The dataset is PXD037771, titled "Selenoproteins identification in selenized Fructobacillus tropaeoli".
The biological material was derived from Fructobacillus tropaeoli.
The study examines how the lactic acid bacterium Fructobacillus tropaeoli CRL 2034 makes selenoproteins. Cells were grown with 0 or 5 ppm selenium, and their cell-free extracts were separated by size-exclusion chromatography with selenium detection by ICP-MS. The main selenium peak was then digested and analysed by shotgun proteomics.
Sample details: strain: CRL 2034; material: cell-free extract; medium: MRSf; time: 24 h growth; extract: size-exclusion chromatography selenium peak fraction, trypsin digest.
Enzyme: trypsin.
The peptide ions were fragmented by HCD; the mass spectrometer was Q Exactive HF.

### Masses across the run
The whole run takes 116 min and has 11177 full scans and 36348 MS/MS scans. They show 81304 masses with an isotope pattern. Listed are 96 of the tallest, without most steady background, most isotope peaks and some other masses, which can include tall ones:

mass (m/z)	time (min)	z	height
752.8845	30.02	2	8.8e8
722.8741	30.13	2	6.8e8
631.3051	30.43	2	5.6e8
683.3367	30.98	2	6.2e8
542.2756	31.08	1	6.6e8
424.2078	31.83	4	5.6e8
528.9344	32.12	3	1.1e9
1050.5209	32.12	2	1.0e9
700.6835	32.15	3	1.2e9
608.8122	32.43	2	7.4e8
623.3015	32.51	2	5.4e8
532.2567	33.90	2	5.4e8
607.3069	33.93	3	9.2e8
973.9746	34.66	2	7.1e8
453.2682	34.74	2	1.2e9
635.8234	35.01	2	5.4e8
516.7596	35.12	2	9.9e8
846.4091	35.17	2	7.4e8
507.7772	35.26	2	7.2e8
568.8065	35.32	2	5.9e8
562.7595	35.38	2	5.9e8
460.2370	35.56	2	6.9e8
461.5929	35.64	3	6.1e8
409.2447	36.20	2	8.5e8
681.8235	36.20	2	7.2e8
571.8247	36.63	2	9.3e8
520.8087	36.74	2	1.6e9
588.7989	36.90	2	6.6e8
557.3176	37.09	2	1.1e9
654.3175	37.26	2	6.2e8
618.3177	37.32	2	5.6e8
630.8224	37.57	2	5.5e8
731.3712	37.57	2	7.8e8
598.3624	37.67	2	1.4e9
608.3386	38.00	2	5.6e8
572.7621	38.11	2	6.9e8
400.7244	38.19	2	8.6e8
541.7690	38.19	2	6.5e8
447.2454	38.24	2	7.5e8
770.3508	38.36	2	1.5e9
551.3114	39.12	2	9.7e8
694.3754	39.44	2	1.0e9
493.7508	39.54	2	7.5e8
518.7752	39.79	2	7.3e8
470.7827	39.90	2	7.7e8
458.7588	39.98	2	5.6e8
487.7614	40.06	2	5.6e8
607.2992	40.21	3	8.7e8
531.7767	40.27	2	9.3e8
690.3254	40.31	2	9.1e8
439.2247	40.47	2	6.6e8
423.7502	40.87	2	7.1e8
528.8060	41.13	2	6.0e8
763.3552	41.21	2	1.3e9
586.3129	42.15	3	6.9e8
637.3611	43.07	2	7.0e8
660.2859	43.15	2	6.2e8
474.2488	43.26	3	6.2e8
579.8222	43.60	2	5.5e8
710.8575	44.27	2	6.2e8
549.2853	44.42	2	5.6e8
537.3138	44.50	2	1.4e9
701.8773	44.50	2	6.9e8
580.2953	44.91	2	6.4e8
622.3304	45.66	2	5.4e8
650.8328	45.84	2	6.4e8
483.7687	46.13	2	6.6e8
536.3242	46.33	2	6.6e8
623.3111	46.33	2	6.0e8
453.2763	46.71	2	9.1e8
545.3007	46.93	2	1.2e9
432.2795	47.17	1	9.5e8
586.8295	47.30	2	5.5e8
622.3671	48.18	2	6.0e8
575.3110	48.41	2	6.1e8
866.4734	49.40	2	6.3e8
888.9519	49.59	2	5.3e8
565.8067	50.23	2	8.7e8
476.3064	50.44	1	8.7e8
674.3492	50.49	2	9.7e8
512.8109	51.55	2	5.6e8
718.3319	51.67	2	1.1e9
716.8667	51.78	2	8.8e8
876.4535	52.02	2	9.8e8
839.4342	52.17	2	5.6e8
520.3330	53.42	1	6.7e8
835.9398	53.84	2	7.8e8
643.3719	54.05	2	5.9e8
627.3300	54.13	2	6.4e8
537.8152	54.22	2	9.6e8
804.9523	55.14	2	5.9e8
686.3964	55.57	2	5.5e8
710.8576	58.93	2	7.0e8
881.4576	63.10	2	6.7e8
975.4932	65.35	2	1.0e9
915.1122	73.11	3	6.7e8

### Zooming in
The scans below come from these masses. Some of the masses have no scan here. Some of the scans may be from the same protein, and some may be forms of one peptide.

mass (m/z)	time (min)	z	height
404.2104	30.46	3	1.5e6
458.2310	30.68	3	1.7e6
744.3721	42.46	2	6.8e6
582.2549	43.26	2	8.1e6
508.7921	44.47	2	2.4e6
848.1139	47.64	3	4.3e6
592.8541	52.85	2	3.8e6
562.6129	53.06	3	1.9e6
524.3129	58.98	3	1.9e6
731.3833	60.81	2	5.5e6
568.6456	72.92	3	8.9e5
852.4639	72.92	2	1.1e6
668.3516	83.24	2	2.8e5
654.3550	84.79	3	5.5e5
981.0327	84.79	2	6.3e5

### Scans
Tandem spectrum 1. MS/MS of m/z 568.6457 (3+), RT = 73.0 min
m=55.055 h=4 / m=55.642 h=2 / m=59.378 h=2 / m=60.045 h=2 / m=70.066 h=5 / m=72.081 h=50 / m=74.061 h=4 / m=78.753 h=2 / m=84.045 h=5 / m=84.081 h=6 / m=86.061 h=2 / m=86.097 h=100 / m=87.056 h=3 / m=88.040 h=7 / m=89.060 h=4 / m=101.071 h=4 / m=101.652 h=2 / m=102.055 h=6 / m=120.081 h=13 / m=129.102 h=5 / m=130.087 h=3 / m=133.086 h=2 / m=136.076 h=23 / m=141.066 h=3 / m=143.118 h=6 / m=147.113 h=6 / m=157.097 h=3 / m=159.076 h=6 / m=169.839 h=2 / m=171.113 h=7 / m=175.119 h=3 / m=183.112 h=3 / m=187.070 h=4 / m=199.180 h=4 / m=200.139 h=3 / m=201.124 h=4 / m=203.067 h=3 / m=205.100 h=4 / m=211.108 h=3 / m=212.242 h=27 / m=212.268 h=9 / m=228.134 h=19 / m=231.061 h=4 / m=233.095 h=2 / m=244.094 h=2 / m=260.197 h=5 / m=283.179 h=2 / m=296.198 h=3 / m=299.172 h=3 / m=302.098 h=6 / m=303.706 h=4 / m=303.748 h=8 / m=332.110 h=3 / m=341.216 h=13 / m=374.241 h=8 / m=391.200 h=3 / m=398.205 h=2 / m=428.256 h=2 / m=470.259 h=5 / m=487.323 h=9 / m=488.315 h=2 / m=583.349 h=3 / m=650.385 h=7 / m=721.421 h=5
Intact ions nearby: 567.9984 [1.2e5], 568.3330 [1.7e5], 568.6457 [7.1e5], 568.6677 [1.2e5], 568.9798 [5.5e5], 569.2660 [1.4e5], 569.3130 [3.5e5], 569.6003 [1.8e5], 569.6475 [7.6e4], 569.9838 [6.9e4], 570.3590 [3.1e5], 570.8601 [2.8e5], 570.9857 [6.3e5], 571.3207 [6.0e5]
Fragment annotation:
- 147.113: y1
- 74.061: y1++
- 260.197: y2
- 374.241: y3
- 487.323: y4
- 650.385: y5
- 721.421: y6
- 228.134: b2
- 341.216: b3
- 583.349: b5
- 129.102: y1-H2O
- 130.087: y1-NH3
- 211.108: b2-NH3
- 200.139: a2
- 143.118: internal VA-CO
- 159.076: internal AD-CO
- 171.113: internal VA
- 187.070: internal AD
- 203.067: internal DD-CO
- 231.061: internal DD
- 302.098: internal ADD
- 391.200: internal YLN
- 470.259: internal NLLE
- 72.081: imm(V)
- 84.045: imm(E-H2O)
- 84.081: imm(K-NH3)
- 86.097: imm(L/I)
- 87.056: imm(N)
- 88.040: imm(D)
- 102.055: imm(E)
- 136.076: imm(Y)
Sequence: LNLLEVADDAYLNLK
Match probability: 99%
Source protein: Heat-inducible transcription repressor HrcA (hrcA, A0ABM9MM75)

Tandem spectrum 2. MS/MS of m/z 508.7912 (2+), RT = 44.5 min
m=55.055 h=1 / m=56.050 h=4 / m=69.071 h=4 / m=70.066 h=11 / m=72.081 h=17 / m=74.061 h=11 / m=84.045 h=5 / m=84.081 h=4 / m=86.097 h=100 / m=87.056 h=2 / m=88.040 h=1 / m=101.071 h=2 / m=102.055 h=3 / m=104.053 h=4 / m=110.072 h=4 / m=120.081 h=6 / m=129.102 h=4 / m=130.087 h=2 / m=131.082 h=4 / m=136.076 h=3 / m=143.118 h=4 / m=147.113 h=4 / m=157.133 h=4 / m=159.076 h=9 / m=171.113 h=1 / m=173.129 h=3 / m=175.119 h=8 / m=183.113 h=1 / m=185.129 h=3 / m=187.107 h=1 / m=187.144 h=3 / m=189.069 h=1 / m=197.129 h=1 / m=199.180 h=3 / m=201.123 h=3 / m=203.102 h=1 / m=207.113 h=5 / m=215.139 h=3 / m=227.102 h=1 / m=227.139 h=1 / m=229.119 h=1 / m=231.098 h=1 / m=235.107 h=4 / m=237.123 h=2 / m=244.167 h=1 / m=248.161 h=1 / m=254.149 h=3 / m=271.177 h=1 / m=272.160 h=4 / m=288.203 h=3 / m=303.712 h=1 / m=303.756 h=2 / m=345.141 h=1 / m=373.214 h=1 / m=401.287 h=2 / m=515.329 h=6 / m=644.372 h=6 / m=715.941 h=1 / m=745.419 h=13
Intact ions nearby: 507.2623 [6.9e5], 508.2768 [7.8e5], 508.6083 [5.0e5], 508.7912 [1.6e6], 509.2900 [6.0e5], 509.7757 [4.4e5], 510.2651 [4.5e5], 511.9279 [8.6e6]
Fragment annotation:
- 175.119: y1
- 288.203: y2
- 401.287: y3
- 515.329: y4
- 644.372: y5
- 745.419: y6
- 159.076: b2
- 272.160: b3
- 271.177: y2-NH3
- 254.149: b3-H2O
- 74.061: a1
- 131.082: a2
- 244.167: a3
- 143.118: internal GI-CO
- 171.113: internal GI
- 187.144: internal IT-CO
- 197.129: internal IT-H2O
- 203.102: internal TE-CO
- 215.139: internal IT
- 231.098: internal TE
- 345.141: internal TEN
- 84.045: imm(E-H2O)
- 86.097: imm(L/I)
- 87.056: imm(N)
- 102.055: imm(E)
Sequence: TGITENLLR
Match probability: 99%
Source protein: Cystathionine beta-lyase/cystathionine gamma-synthase (MetC) (cgs, A0A3F3HG09)

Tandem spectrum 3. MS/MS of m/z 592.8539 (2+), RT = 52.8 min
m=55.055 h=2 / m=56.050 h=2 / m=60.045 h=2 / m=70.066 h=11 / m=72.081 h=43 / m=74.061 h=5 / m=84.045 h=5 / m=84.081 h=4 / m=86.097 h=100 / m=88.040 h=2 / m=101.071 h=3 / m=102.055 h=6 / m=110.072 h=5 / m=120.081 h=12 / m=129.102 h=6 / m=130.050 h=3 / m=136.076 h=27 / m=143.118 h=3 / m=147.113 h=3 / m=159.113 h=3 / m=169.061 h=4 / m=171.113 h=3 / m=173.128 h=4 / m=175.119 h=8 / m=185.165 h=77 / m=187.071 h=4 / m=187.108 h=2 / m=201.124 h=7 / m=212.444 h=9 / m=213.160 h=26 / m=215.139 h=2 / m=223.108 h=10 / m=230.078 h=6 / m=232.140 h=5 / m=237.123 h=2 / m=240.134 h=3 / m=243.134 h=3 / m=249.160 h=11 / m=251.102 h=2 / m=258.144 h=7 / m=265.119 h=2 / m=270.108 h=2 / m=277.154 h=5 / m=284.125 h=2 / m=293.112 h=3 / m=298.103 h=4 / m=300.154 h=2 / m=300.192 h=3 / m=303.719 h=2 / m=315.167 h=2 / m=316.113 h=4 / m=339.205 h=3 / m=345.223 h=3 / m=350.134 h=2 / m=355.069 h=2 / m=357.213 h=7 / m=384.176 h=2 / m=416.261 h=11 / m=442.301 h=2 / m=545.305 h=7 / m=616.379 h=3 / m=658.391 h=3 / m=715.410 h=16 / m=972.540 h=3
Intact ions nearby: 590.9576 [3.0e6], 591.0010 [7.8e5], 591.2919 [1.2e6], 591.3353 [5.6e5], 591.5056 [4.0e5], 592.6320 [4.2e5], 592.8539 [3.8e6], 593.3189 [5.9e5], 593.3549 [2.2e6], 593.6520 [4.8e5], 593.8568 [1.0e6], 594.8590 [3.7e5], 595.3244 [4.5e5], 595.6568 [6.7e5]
Fragment annotation:
- 175.119: y1
- 232.140: y2
- 345.223: y3
- 416.261: y4
- 545.305: y5
- 658.391: y6
- 715.410: y7
- 972.540: y10
- 213.160: b2
- 300.192: b3
- 357.213: b4
- 339.205: b4-H2O
- 185.165: a2
- 143.118: internal GL-CO
- 171.113: internal GL
- 173.128: internal IS-CO
- 201.124: internal IS
- 215.139: internal LE-CO
- 240.134: internal ISG-H2O
- 243.134: internal LE
- 258.144: internal ISG
- 300.154: internal GLE
- 315.167: internal SGLG
- 60.045: imm(S)
- 72.081: imm(V)
- 84.045: imm(E-H2O)
- 86.097: imm(L/I)
- 102.055: imm(E)
Sequence: VISGLGLEAIGR
Match probability: 99%
Source protein: ABC transporter ATPase (FTRO_0080190, A0A3F3HGH9)

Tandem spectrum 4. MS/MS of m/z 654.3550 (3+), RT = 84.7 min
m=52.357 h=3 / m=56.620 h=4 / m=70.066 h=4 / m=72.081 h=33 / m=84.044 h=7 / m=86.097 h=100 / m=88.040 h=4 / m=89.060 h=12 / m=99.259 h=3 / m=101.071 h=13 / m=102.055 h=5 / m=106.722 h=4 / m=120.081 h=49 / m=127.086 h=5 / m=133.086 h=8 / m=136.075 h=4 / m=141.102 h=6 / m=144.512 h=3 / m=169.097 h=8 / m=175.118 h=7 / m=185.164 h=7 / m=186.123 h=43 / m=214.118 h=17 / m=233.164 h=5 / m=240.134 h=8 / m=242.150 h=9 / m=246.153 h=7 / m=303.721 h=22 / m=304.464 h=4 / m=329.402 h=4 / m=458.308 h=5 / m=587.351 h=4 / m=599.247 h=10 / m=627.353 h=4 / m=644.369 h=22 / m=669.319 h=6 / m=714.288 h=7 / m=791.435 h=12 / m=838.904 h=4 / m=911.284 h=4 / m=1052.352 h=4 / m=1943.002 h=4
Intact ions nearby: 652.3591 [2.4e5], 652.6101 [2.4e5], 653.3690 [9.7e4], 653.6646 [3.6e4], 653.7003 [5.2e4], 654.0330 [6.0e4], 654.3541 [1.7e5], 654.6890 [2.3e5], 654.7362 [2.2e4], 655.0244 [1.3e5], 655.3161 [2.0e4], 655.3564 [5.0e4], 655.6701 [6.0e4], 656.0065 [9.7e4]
Fragment annotation:
- 175.118: y1
- 246.153: y2
- 458.308: y4
- 587.351: y5
- 644.369: y6
- 791.435: y7
- 214.118: b2
- 669.319: b7
- 627.353: y6-NH3
- 186.123: a2
- 141.102: internal PA-CO
- 169.097: internal PA
- 240.134: internal PAA
- 242.150: internal LQ
- 70.066: imm(P)
- 72.081: imm(V)
- 84.044: imm(E-H2O)
- 86.097: imm(L/I)
- 101.071: imm(Q)
- 102.055: imm(E)
- 120.081: imm(F)
Sequence: NVESPAAFLQLFGEVLAR
Match probability: 90%
Source protein: Heat-inducible transcription repressor HrcA (hrcA, A0ABM9MM75)

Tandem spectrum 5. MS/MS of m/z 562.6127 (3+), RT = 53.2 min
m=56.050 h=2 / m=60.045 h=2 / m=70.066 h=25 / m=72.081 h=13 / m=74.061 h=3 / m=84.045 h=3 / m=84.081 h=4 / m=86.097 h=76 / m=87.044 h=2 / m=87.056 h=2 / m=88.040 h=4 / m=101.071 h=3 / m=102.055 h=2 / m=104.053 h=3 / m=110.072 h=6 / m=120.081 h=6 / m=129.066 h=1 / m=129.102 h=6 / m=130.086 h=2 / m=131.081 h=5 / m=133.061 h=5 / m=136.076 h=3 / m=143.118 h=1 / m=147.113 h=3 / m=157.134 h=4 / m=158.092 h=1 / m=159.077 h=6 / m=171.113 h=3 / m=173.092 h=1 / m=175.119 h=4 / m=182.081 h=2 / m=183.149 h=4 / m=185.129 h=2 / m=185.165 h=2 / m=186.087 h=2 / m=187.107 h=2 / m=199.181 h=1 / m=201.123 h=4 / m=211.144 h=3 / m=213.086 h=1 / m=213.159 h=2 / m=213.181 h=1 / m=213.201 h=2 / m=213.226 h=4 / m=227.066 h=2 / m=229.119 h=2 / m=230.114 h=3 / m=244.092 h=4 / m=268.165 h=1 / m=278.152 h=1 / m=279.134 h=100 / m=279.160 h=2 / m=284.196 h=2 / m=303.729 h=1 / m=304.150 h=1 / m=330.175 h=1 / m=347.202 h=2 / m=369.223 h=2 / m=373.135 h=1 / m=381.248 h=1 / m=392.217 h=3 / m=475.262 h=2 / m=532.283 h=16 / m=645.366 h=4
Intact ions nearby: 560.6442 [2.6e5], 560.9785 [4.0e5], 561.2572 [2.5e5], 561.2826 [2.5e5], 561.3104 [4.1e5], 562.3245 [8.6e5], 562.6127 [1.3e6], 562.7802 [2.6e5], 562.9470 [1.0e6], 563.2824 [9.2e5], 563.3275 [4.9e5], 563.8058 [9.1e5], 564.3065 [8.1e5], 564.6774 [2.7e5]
Fragment annotation:
- 175.119: y1
- 347.202: y3
- 475.262: y4
- 532.283: y5
- 645.366: y6
- 158.092: y1-NH3
- 330.175: y3-NH3
- 284.196: internal LLG
- 74.061: imm(T)
- 84.045: imm(E-H2O)
- 86.097: imm(L/I)
- 87.056: imm(N)
- 88.040: imm(D)
- 101.071: imm(Q)
- 102.055: imm(E)
- 110.072: imm(H)
- 120.081: imm(F)
Sequence: GNFHELDDLLGQTAR
Match probability: 90%
Source protein: Heat-inducible transcription repressor HrcA (hrcA, A0ABM9MM75)

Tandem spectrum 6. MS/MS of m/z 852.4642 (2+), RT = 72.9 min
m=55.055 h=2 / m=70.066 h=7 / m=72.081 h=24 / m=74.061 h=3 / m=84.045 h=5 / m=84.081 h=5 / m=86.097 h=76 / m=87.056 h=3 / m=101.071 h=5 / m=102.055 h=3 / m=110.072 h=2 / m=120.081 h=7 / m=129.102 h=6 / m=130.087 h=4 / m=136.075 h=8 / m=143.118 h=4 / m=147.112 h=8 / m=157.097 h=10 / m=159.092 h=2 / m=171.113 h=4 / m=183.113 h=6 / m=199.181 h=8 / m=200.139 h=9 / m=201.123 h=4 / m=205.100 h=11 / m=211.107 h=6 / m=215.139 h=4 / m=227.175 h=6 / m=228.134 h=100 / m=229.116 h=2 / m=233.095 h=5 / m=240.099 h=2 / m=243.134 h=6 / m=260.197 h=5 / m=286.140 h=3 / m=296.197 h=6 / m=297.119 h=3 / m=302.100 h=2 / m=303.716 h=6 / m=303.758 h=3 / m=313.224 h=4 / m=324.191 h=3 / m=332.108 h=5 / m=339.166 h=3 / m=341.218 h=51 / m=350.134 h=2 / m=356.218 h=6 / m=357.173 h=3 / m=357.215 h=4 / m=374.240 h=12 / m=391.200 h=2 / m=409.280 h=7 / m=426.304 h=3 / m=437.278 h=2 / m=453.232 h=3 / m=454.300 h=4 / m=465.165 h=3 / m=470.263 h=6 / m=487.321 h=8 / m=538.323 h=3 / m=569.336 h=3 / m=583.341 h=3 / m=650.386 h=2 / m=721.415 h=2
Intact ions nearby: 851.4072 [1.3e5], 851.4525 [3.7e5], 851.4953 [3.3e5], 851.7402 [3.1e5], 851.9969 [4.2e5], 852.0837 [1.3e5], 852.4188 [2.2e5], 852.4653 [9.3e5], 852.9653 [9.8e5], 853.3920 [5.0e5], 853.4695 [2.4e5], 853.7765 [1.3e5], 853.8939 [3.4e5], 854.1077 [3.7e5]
The same neutral mass as scan 1, at another charge and at about the same time. The peaks in common include scan 1's b3, b5, y1, y2, y3, y4, y5 and y6.
Fragment annotation:
- 147.112: y1
- 260.197: y2
- 374.240: y3
- 487.321: y4
- 650.386: y5
- 721.415: y6
- 228.134: b2
- 341.218: b3
- 454.300: b4
- 583.341: b5
- 129.102: y1-H2O
- 130.087: y1-NH3
- 357.215: y3-NH3
- 211.107: b2-NH3
- 324.191: b3-NH3
- 437.278: b4-NH3
- 200.139: a2
- 313.224: a3
- 426.304: a4
- 143.118: internal VA-CO
- 171.113: internal VA
- 199.181: internal LL-CO
- 201.123: internal EV-CO
- 215.139: internal LE-CO
- 227.175: internal LL
- 229.116: internal EV
- 243.134: internal LE
- 286.140: internal VAD
- 302.100: internal ADD
- 350.134: internal DAY
- 356.218: internal LLE
- 470.263: internal NLLE
- 72.081: imm(V)
- 84.045: imm(E-H2O)
- 84.081: imm(K-NH3)
- 86.097: imm(L/I)
- 87.056: imm(N)
- 102.055: imm(E)
- 136.075: imm(Y)
Sequence: LNLLEVADDAYLNLK
Match probability: 99%
Source protein: Heat-inducible transcription repressor HrcA (hrcA, A0ABM9MM75)

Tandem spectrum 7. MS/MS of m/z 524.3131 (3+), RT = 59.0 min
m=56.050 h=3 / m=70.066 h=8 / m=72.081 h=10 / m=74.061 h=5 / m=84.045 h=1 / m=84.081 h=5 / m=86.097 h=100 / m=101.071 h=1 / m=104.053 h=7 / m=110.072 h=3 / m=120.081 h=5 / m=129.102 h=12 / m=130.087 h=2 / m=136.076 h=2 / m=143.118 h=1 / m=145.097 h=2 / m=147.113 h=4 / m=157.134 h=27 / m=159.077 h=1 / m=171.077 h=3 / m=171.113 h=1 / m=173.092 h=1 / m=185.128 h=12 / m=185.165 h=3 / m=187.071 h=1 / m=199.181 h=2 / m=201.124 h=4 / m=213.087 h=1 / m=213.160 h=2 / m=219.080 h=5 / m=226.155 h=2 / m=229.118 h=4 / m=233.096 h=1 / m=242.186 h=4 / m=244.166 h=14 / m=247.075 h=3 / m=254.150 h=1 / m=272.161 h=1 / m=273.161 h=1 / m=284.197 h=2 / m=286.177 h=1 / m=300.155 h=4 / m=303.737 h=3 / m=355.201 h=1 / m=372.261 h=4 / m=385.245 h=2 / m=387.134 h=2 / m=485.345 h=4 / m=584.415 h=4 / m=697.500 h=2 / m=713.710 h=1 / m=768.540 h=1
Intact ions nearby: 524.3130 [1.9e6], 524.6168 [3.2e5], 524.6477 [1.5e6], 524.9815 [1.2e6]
Fragment annotation:
- 147.113: y1
- 74.061: y1++
- 244.166: y2
- 372.261: y3
- 485.345: y4
- 584.415: y5
- 697.500: y6
- 768.540: y7
- 185.128: b2
- 300.155: b3
- 129.102: y1-H2O
- 130.087: y1-NH3
- 226.155: y2-H2O
- 284.197: y5-NH3++
- 157.134: a2
- 272.161: a3
- 143.118: internal GL-CO
- 145.097: internal TA-CO
- 159.077: internal TG
- 171.113: internal GL
- 173.092: internal TA
- 185.165: internal LV-CO
- 187.071: internal AD
- 213.160: internal LV
- 219.080: internal DM-CO
- 233.096: internal MT
- 242.186: internal LK
- 247.075: internal DM
- 286.177: internal LTA
- 385.245: internal TALV
- 70.066: imm(P)
- 72.081: imm(V)
- 84.081: imm(K-NH3)
- 86.097: imm(L/I)
- 104.053: imm(M)
Sequence: LADMTGLTALVLKPK
Match probability: 99%
Source protein: Heat-inducible transcription repressor HrcA (hrcA, A0ABM9MM75)

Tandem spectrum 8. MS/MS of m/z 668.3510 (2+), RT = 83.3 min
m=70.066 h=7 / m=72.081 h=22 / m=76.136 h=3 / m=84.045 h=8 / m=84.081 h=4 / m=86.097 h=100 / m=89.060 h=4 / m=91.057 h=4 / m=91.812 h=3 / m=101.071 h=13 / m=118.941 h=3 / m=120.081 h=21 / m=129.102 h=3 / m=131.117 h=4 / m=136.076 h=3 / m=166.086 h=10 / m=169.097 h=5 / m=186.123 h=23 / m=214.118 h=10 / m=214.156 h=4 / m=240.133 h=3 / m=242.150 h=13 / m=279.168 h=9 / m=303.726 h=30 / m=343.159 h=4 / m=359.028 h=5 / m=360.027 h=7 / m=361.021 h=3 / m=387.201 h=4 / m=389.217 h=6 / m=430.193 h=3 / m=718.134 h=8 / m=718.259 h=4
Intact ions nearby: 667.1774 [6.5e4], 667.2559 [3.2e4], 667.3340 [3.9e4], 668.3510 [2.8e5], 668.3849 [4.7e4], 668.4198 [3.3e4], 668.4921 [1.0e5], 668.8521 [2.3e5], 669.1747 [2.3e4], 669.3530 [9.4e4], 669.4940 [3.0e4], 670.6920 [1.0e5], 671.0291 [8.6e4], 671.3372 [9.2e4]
Fragment annotation:
- 166.086: y1
- 279.168: y2
- 214.118: b2
- 343.159: b3
- 430.193: b4
- 389.217: y3-H2O
- 186.123: a2
- 169.097: internal PA
- 214.156: internal LQ-CO
- 240.133: internal PAA
- 242.150: internal LQ
- 387.201: internal PAAF
- 70.066: imm(P)
- 72.081: imm(V)
- 84.045: imm(E-H2O)
- 86.097: imm(L/I)
- 101.071: imm(Q)
- 120.081: imm(F)
Sequence: NVESPAAFLQLF
Match probability: 75%
Source protein: Heat-inducible transcription repressor HrcA (hrcA, A0ABM9MM75), if the peptide is right

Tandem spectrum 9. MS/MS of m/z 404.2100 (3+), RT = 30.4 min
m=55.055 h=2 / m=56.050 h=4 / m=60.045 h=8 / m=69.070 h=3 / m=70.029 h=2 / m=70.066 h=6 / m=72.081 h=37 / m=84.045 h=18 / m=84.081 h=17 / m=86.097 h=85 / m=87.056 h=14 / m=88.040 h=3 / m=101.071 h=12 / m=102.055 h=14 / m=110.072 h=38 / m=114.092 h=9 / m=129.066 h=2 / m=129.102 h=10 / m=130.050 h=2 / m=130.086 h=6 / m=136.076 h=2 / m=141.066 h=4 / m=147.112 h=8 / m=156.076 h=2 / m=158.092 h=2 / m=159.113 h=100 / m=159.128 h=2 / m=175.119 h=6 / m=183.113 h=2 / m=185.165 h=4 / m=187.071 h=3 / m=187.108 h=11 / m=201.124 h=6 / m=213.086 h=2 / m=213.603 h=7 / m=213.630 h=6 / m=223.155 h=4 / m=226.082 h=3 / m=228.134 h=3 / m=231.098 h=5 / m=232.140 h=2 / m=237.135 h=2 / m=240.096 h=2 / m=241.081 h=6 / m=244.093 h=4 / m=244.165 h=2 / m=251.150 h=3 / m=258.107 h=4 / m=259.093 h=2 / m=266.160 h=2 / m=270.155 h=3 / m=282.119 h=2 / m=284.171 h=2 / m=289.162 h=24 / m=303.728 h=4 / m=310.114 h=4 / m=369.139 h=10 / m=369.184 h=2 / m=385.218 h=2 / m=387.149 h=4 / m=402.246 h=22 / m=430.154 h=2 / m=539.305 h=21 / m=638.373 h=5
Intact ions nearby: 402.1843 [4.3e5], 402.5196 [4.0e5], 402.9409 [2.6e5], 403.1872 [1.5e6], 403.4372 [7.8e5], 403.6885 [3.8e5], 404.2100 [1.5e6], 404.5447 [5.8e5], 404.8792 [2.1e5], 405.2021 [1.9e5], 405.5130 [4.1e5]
Fragment annotation:
- 175.119: y1
- 232.140: y2
- 289.162: y3
- 402.246: y4
- 539.305: y5
- 270.155: y5++
- 638.373: y6
- 187.108: b2
- 158.092: y1-NH3
- 385.218: y4-NH3
- 60.045: a1
- 159.113: a2
- 223.155: internal HI-CO
- 228.134: internal QV
- 231.098: internal EE-CO
- 237.135: internal VH
- 240.096: internal EQ-H2O
- 241.081: internal EE-H2O
- 251.150: internal HI
- 258.107: internal EQ
- 259.093: internal EE
- 369.139: internal EEQ-H2O
- 387.149: internal EEQ
- 72.081: imm(V)
- 84.045: imm(E-H2O)
- 86.097: imm(L/I)
- 101.071: imm(Q)
- 102.055: imm(E)
- 110.072: imm(H)
Sequence: SVEEQVHIGGR
Match probability: 99%
Source protein: Heat-inducible transcription repressor HrcA (hrcA, A0ABM9MM75)

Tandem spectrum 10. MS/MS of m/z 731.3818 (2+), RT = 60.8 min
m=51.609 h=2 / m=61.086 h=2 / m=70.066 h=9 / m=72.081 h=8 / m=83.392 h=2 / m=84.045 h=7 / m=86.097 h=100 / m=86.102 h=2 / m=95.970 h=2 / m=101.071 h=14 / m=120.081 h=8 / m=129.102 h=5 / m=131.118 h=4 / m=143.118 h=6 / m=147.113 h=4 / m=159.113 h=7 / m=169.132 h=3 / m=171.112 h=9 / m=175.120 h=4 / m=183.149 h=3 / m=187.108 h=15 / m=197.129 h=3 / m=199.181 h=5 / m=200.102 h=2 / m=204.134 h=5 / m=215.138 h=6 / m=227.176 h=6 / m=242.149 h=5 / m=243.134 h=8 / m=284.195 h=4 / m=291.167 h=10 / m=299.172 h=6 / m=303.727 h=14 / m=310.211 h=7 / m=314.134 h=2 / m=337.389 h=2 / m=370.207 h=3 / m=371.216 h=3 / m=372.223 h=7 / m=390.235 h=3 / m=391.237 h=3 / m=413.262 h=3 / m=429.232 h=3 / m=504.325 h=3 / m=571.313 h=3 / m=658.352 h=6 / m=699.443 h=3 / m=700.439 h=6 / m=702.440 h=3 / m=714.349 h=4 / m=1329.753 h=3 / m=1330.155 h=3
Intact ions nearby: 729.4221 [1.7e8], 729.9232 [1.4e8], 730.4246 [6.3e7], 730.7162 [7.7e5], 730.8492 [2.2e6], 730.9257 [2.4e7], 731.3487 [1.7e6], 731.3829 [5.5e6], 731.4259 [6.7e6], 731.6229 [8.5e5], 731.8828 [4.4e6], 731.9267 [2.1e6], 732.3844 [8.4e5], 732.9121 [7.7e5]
Fragment annotation:
- 175.120: y1
- 571.313: y5
- 658.352: y6
- 187.108: b2
- 429.232: b4
- 159.113: a2
- 143.118: internal AV-CO
- 171.112: internal AV
- 215.138: internal LE-CO
- 243.134: internal LE
- 314.134: internal SPE
- 70.066: imm(P)
- 72.081: imm(V)
- 84.045: imm(E-H2O)
- 86.097: imm(L/I)
- 120.081: imm(F)
Sequence: SVLELFDSPEAVR
Match probability: 35%
Source protein: Heat-inducible transcription repressor HrcA (hrcA, A0ABM9MM75), if the peptide is right

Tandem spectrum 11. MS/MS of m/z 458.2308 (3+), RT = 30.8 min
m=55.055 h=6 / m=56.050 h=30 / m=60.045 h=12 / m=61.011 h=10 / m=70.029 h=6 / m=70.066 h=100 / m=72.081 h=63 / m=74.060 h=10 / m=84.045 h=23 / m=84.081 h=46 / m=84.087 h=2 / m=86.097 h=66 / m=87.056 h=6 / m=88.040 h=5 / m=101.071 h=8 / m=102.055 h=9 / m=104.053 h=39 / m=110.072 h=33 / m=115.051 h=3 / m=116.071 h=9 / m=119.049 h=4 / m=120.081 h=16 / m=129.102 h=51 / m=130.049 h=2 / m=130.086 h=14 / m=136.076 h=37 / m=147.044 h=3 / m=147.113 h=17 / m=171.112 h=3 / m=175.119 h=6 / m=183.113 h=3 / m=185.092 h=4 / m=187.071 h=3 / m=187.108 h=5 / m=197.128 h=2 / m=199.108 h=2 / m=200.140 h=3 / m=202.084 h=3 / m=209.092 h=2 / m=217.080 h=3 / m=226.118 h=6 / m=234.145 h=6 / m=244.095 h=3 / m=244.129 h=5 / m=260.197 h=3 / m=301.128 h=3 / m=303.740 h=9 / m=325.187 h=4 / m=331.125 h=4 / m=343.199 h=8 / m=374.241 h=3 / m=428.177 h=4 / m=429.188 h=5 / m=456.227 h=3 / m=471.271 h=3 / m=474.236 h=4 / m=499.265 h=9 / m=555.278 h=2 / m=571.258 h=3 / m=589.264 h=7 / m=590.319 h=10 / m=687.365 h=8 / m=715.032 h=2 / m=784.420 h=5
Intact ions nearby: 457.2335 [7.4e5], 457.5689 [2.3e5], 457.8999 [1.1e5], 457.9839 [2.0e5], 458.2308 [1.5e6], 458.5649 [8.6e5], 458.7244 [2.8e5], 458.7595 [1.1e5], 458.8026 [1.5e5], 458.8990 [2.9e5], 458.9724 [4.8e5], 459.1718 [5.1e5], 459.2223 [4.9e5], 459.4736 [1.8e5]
Fragment annotation:
- 147.113: y1
- 74.060: y1++
- 260.197: y2
- 374.241: y3
- 590.319: y5
- 687.365: y6
- 784.420: y7
- 474.236: b4
- 589.264: b5
- 129.102: y1-H2O
- 130.086: y1-NH3
- 456.227: b4-H2O
- 571.258: b5-H2O
- 185.092: internal PS
- 217.080: internal SE
- 244.095: internal EN
- 244.129: internal DK
- 331.125: internal SEN
- 343.199: internal DKV
- 428.177: internal PSEN
- 60.045: imm(S)
- 70.066: imm(P)
- 72.081: imm(V)
- 84.045: imm(E-H2O)
- 84.081: imm(K-NH3)
- 86.097: imm(L/I)
- 87.056: imm(N)
- 88.040: imm(D)
- 102.055: imm(E)
- 104.053: imm(M)
Sequence: MDKVDPPSENLK
Match probability: 99%
Source protein: ABC transporter ATPase (FTRO_0080190, A0A3F3HGH9)

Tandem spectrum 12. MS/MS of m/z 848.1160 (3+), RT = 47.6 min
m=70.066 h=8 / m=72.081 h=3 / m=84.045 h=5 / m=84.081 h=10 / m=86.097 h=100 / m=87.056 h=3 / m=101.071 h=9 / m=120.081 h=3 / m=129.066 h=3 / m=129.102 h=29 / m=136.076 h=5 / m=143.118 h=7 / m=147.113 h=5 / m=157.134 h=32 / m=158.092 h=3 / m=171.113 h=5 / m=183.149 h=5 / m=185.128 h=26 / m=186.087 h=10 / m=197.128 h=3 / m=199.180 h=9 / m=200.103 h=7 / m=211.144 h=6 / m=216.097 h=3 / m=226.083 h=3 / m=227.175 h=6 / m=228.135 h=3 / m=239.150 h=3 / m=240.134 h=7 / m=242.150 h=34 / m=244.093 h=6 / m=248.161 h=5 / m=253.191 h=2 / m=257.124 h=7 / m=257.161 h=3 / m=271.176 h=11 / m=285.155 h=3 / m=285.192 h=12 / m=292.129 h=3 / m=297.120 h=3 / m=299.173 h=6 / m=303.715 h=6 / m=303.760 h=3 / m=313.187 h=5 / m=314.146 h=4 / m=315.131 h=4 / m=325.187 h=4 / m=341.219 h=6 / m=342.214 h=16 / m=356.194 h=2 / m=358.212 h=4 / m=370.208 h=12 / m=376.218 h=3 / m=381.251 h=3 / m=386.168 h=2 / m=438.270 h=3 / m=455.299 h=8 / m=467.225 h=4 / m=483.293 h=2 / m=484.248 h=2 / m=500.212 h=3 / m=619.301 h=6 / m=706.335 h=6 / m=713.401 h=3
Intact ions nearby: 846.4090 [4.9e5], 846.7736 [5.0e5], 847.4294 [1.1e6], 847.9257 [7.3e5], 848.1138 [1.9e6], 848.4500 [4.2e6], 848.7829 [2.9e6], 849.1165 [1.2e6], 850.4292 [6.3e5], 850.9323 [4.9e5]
Fragment annotation:
- 147.113: y1
- 248.161: y2
- 376.218: y3
- 619.301: y6
- 706.335: y7
- 185.128: b2
- 242.150: b3
- 313.187: b4
- 370.208: b5
- 483.293: b6
- 129.102: y1-H2O
- 358.212: y3-H2O
- 157.134: a2
- 285.192: a4
- 342.214: a5
- 455.299: a6
- 129.066: internal AG
- 143.118: internal GI-CO
- 158.092: internal NA-CO
- 171.113: internal GI
- 183.149: internal PL-CO
- 186.087: internal NA
- 200.103: internal AQ
- 211.144: internal PL
- 216.097: internal EN-CO
- 226.083: internal EN-H2O
- 228.135: internal IN
- 244.093: internal EN
- 257.124: internal AGAG
- 257.161: internal QK
- 285.155: internal GIN
- 297.120: internal NAE-H2O
- 299.173: internal INA
- 314.146: internal NAQ
- 315.131: internal NAE
- 356.194: internal AGIN
- 386.168: internal AENA
- 70.066: imm(P)
- 84.045: imm(E-H2O)
- 84.081: imm(K-NH3)
- 86.097: imm(L/I)
- 87.056: imm(N)
- 101.071: imm(Q)
- 120.081: imm(F)
Sequence: LAGAGINAENAQKPLFQLSGGEQTK
Match probability: 90%
Source protein: ABC transporter ATPase (FTRO_0080190, A0A3F3HGH9)

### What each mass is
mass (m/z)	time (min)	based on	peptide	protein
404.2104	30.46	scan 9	SVEEQVHIGGR	hrcA
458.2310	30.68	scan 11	MDKVDPPSENLK	ABC transporter ATPase (A0A3F3HGH9)
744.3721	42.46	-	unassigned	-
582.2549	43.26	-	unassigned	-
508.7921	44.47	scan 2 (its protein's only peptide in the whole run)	TGITENLLR	cgs (rests on one peptide)
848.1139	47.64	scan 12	LAGAGINAENAQKPLFQLSGGEQTK	ABC transporter ATPase (A0A3F3HGH9)
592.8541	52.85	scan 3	VISGLGLEAIGR	ABC transporter ATPase (A0A3F3HGH9)
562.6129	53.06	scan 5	GNFHELDDLLGQTAR	hrcA
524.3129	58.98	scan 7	LADMTGLTALVLKPK	hrcA
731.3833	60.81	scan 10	SVLELFDSPEAVR (only a guess)	hrcA, if the peptide is right
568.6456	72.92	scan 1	LNLLEVADDAYLNLK	hrcA
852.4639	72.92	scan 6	LNLLEVADDAYLNLK	hrcA
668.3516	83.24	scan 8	NVESPAAFLQLF (uncertain)	hrcA, if the peptide is right
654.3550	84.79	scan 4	NVESPAAFLQLFGEVLAR	hrcA
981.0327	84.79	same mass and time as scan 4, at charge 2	NVESPAAFLQLFGEVLAR	hrcA

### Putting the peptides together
- Scans 1, 4, 5, 6, 7 and 9: 5 peptides of Heat-inducible transcription repressor HrcA (hrcA, A0ABM9MM75). These scans cover residues 98-112, 114-128 and 209-252 of its 343 residues. Scans 8 and 10 may belong here too.
- Scans 3, 11 and 12: 3 peptides of ABC transporter ATPase (FTRO_0080190, A0A3F3HGH9). These scans cover residues 154-165, 308-319 and 434-458 of its 530 residues.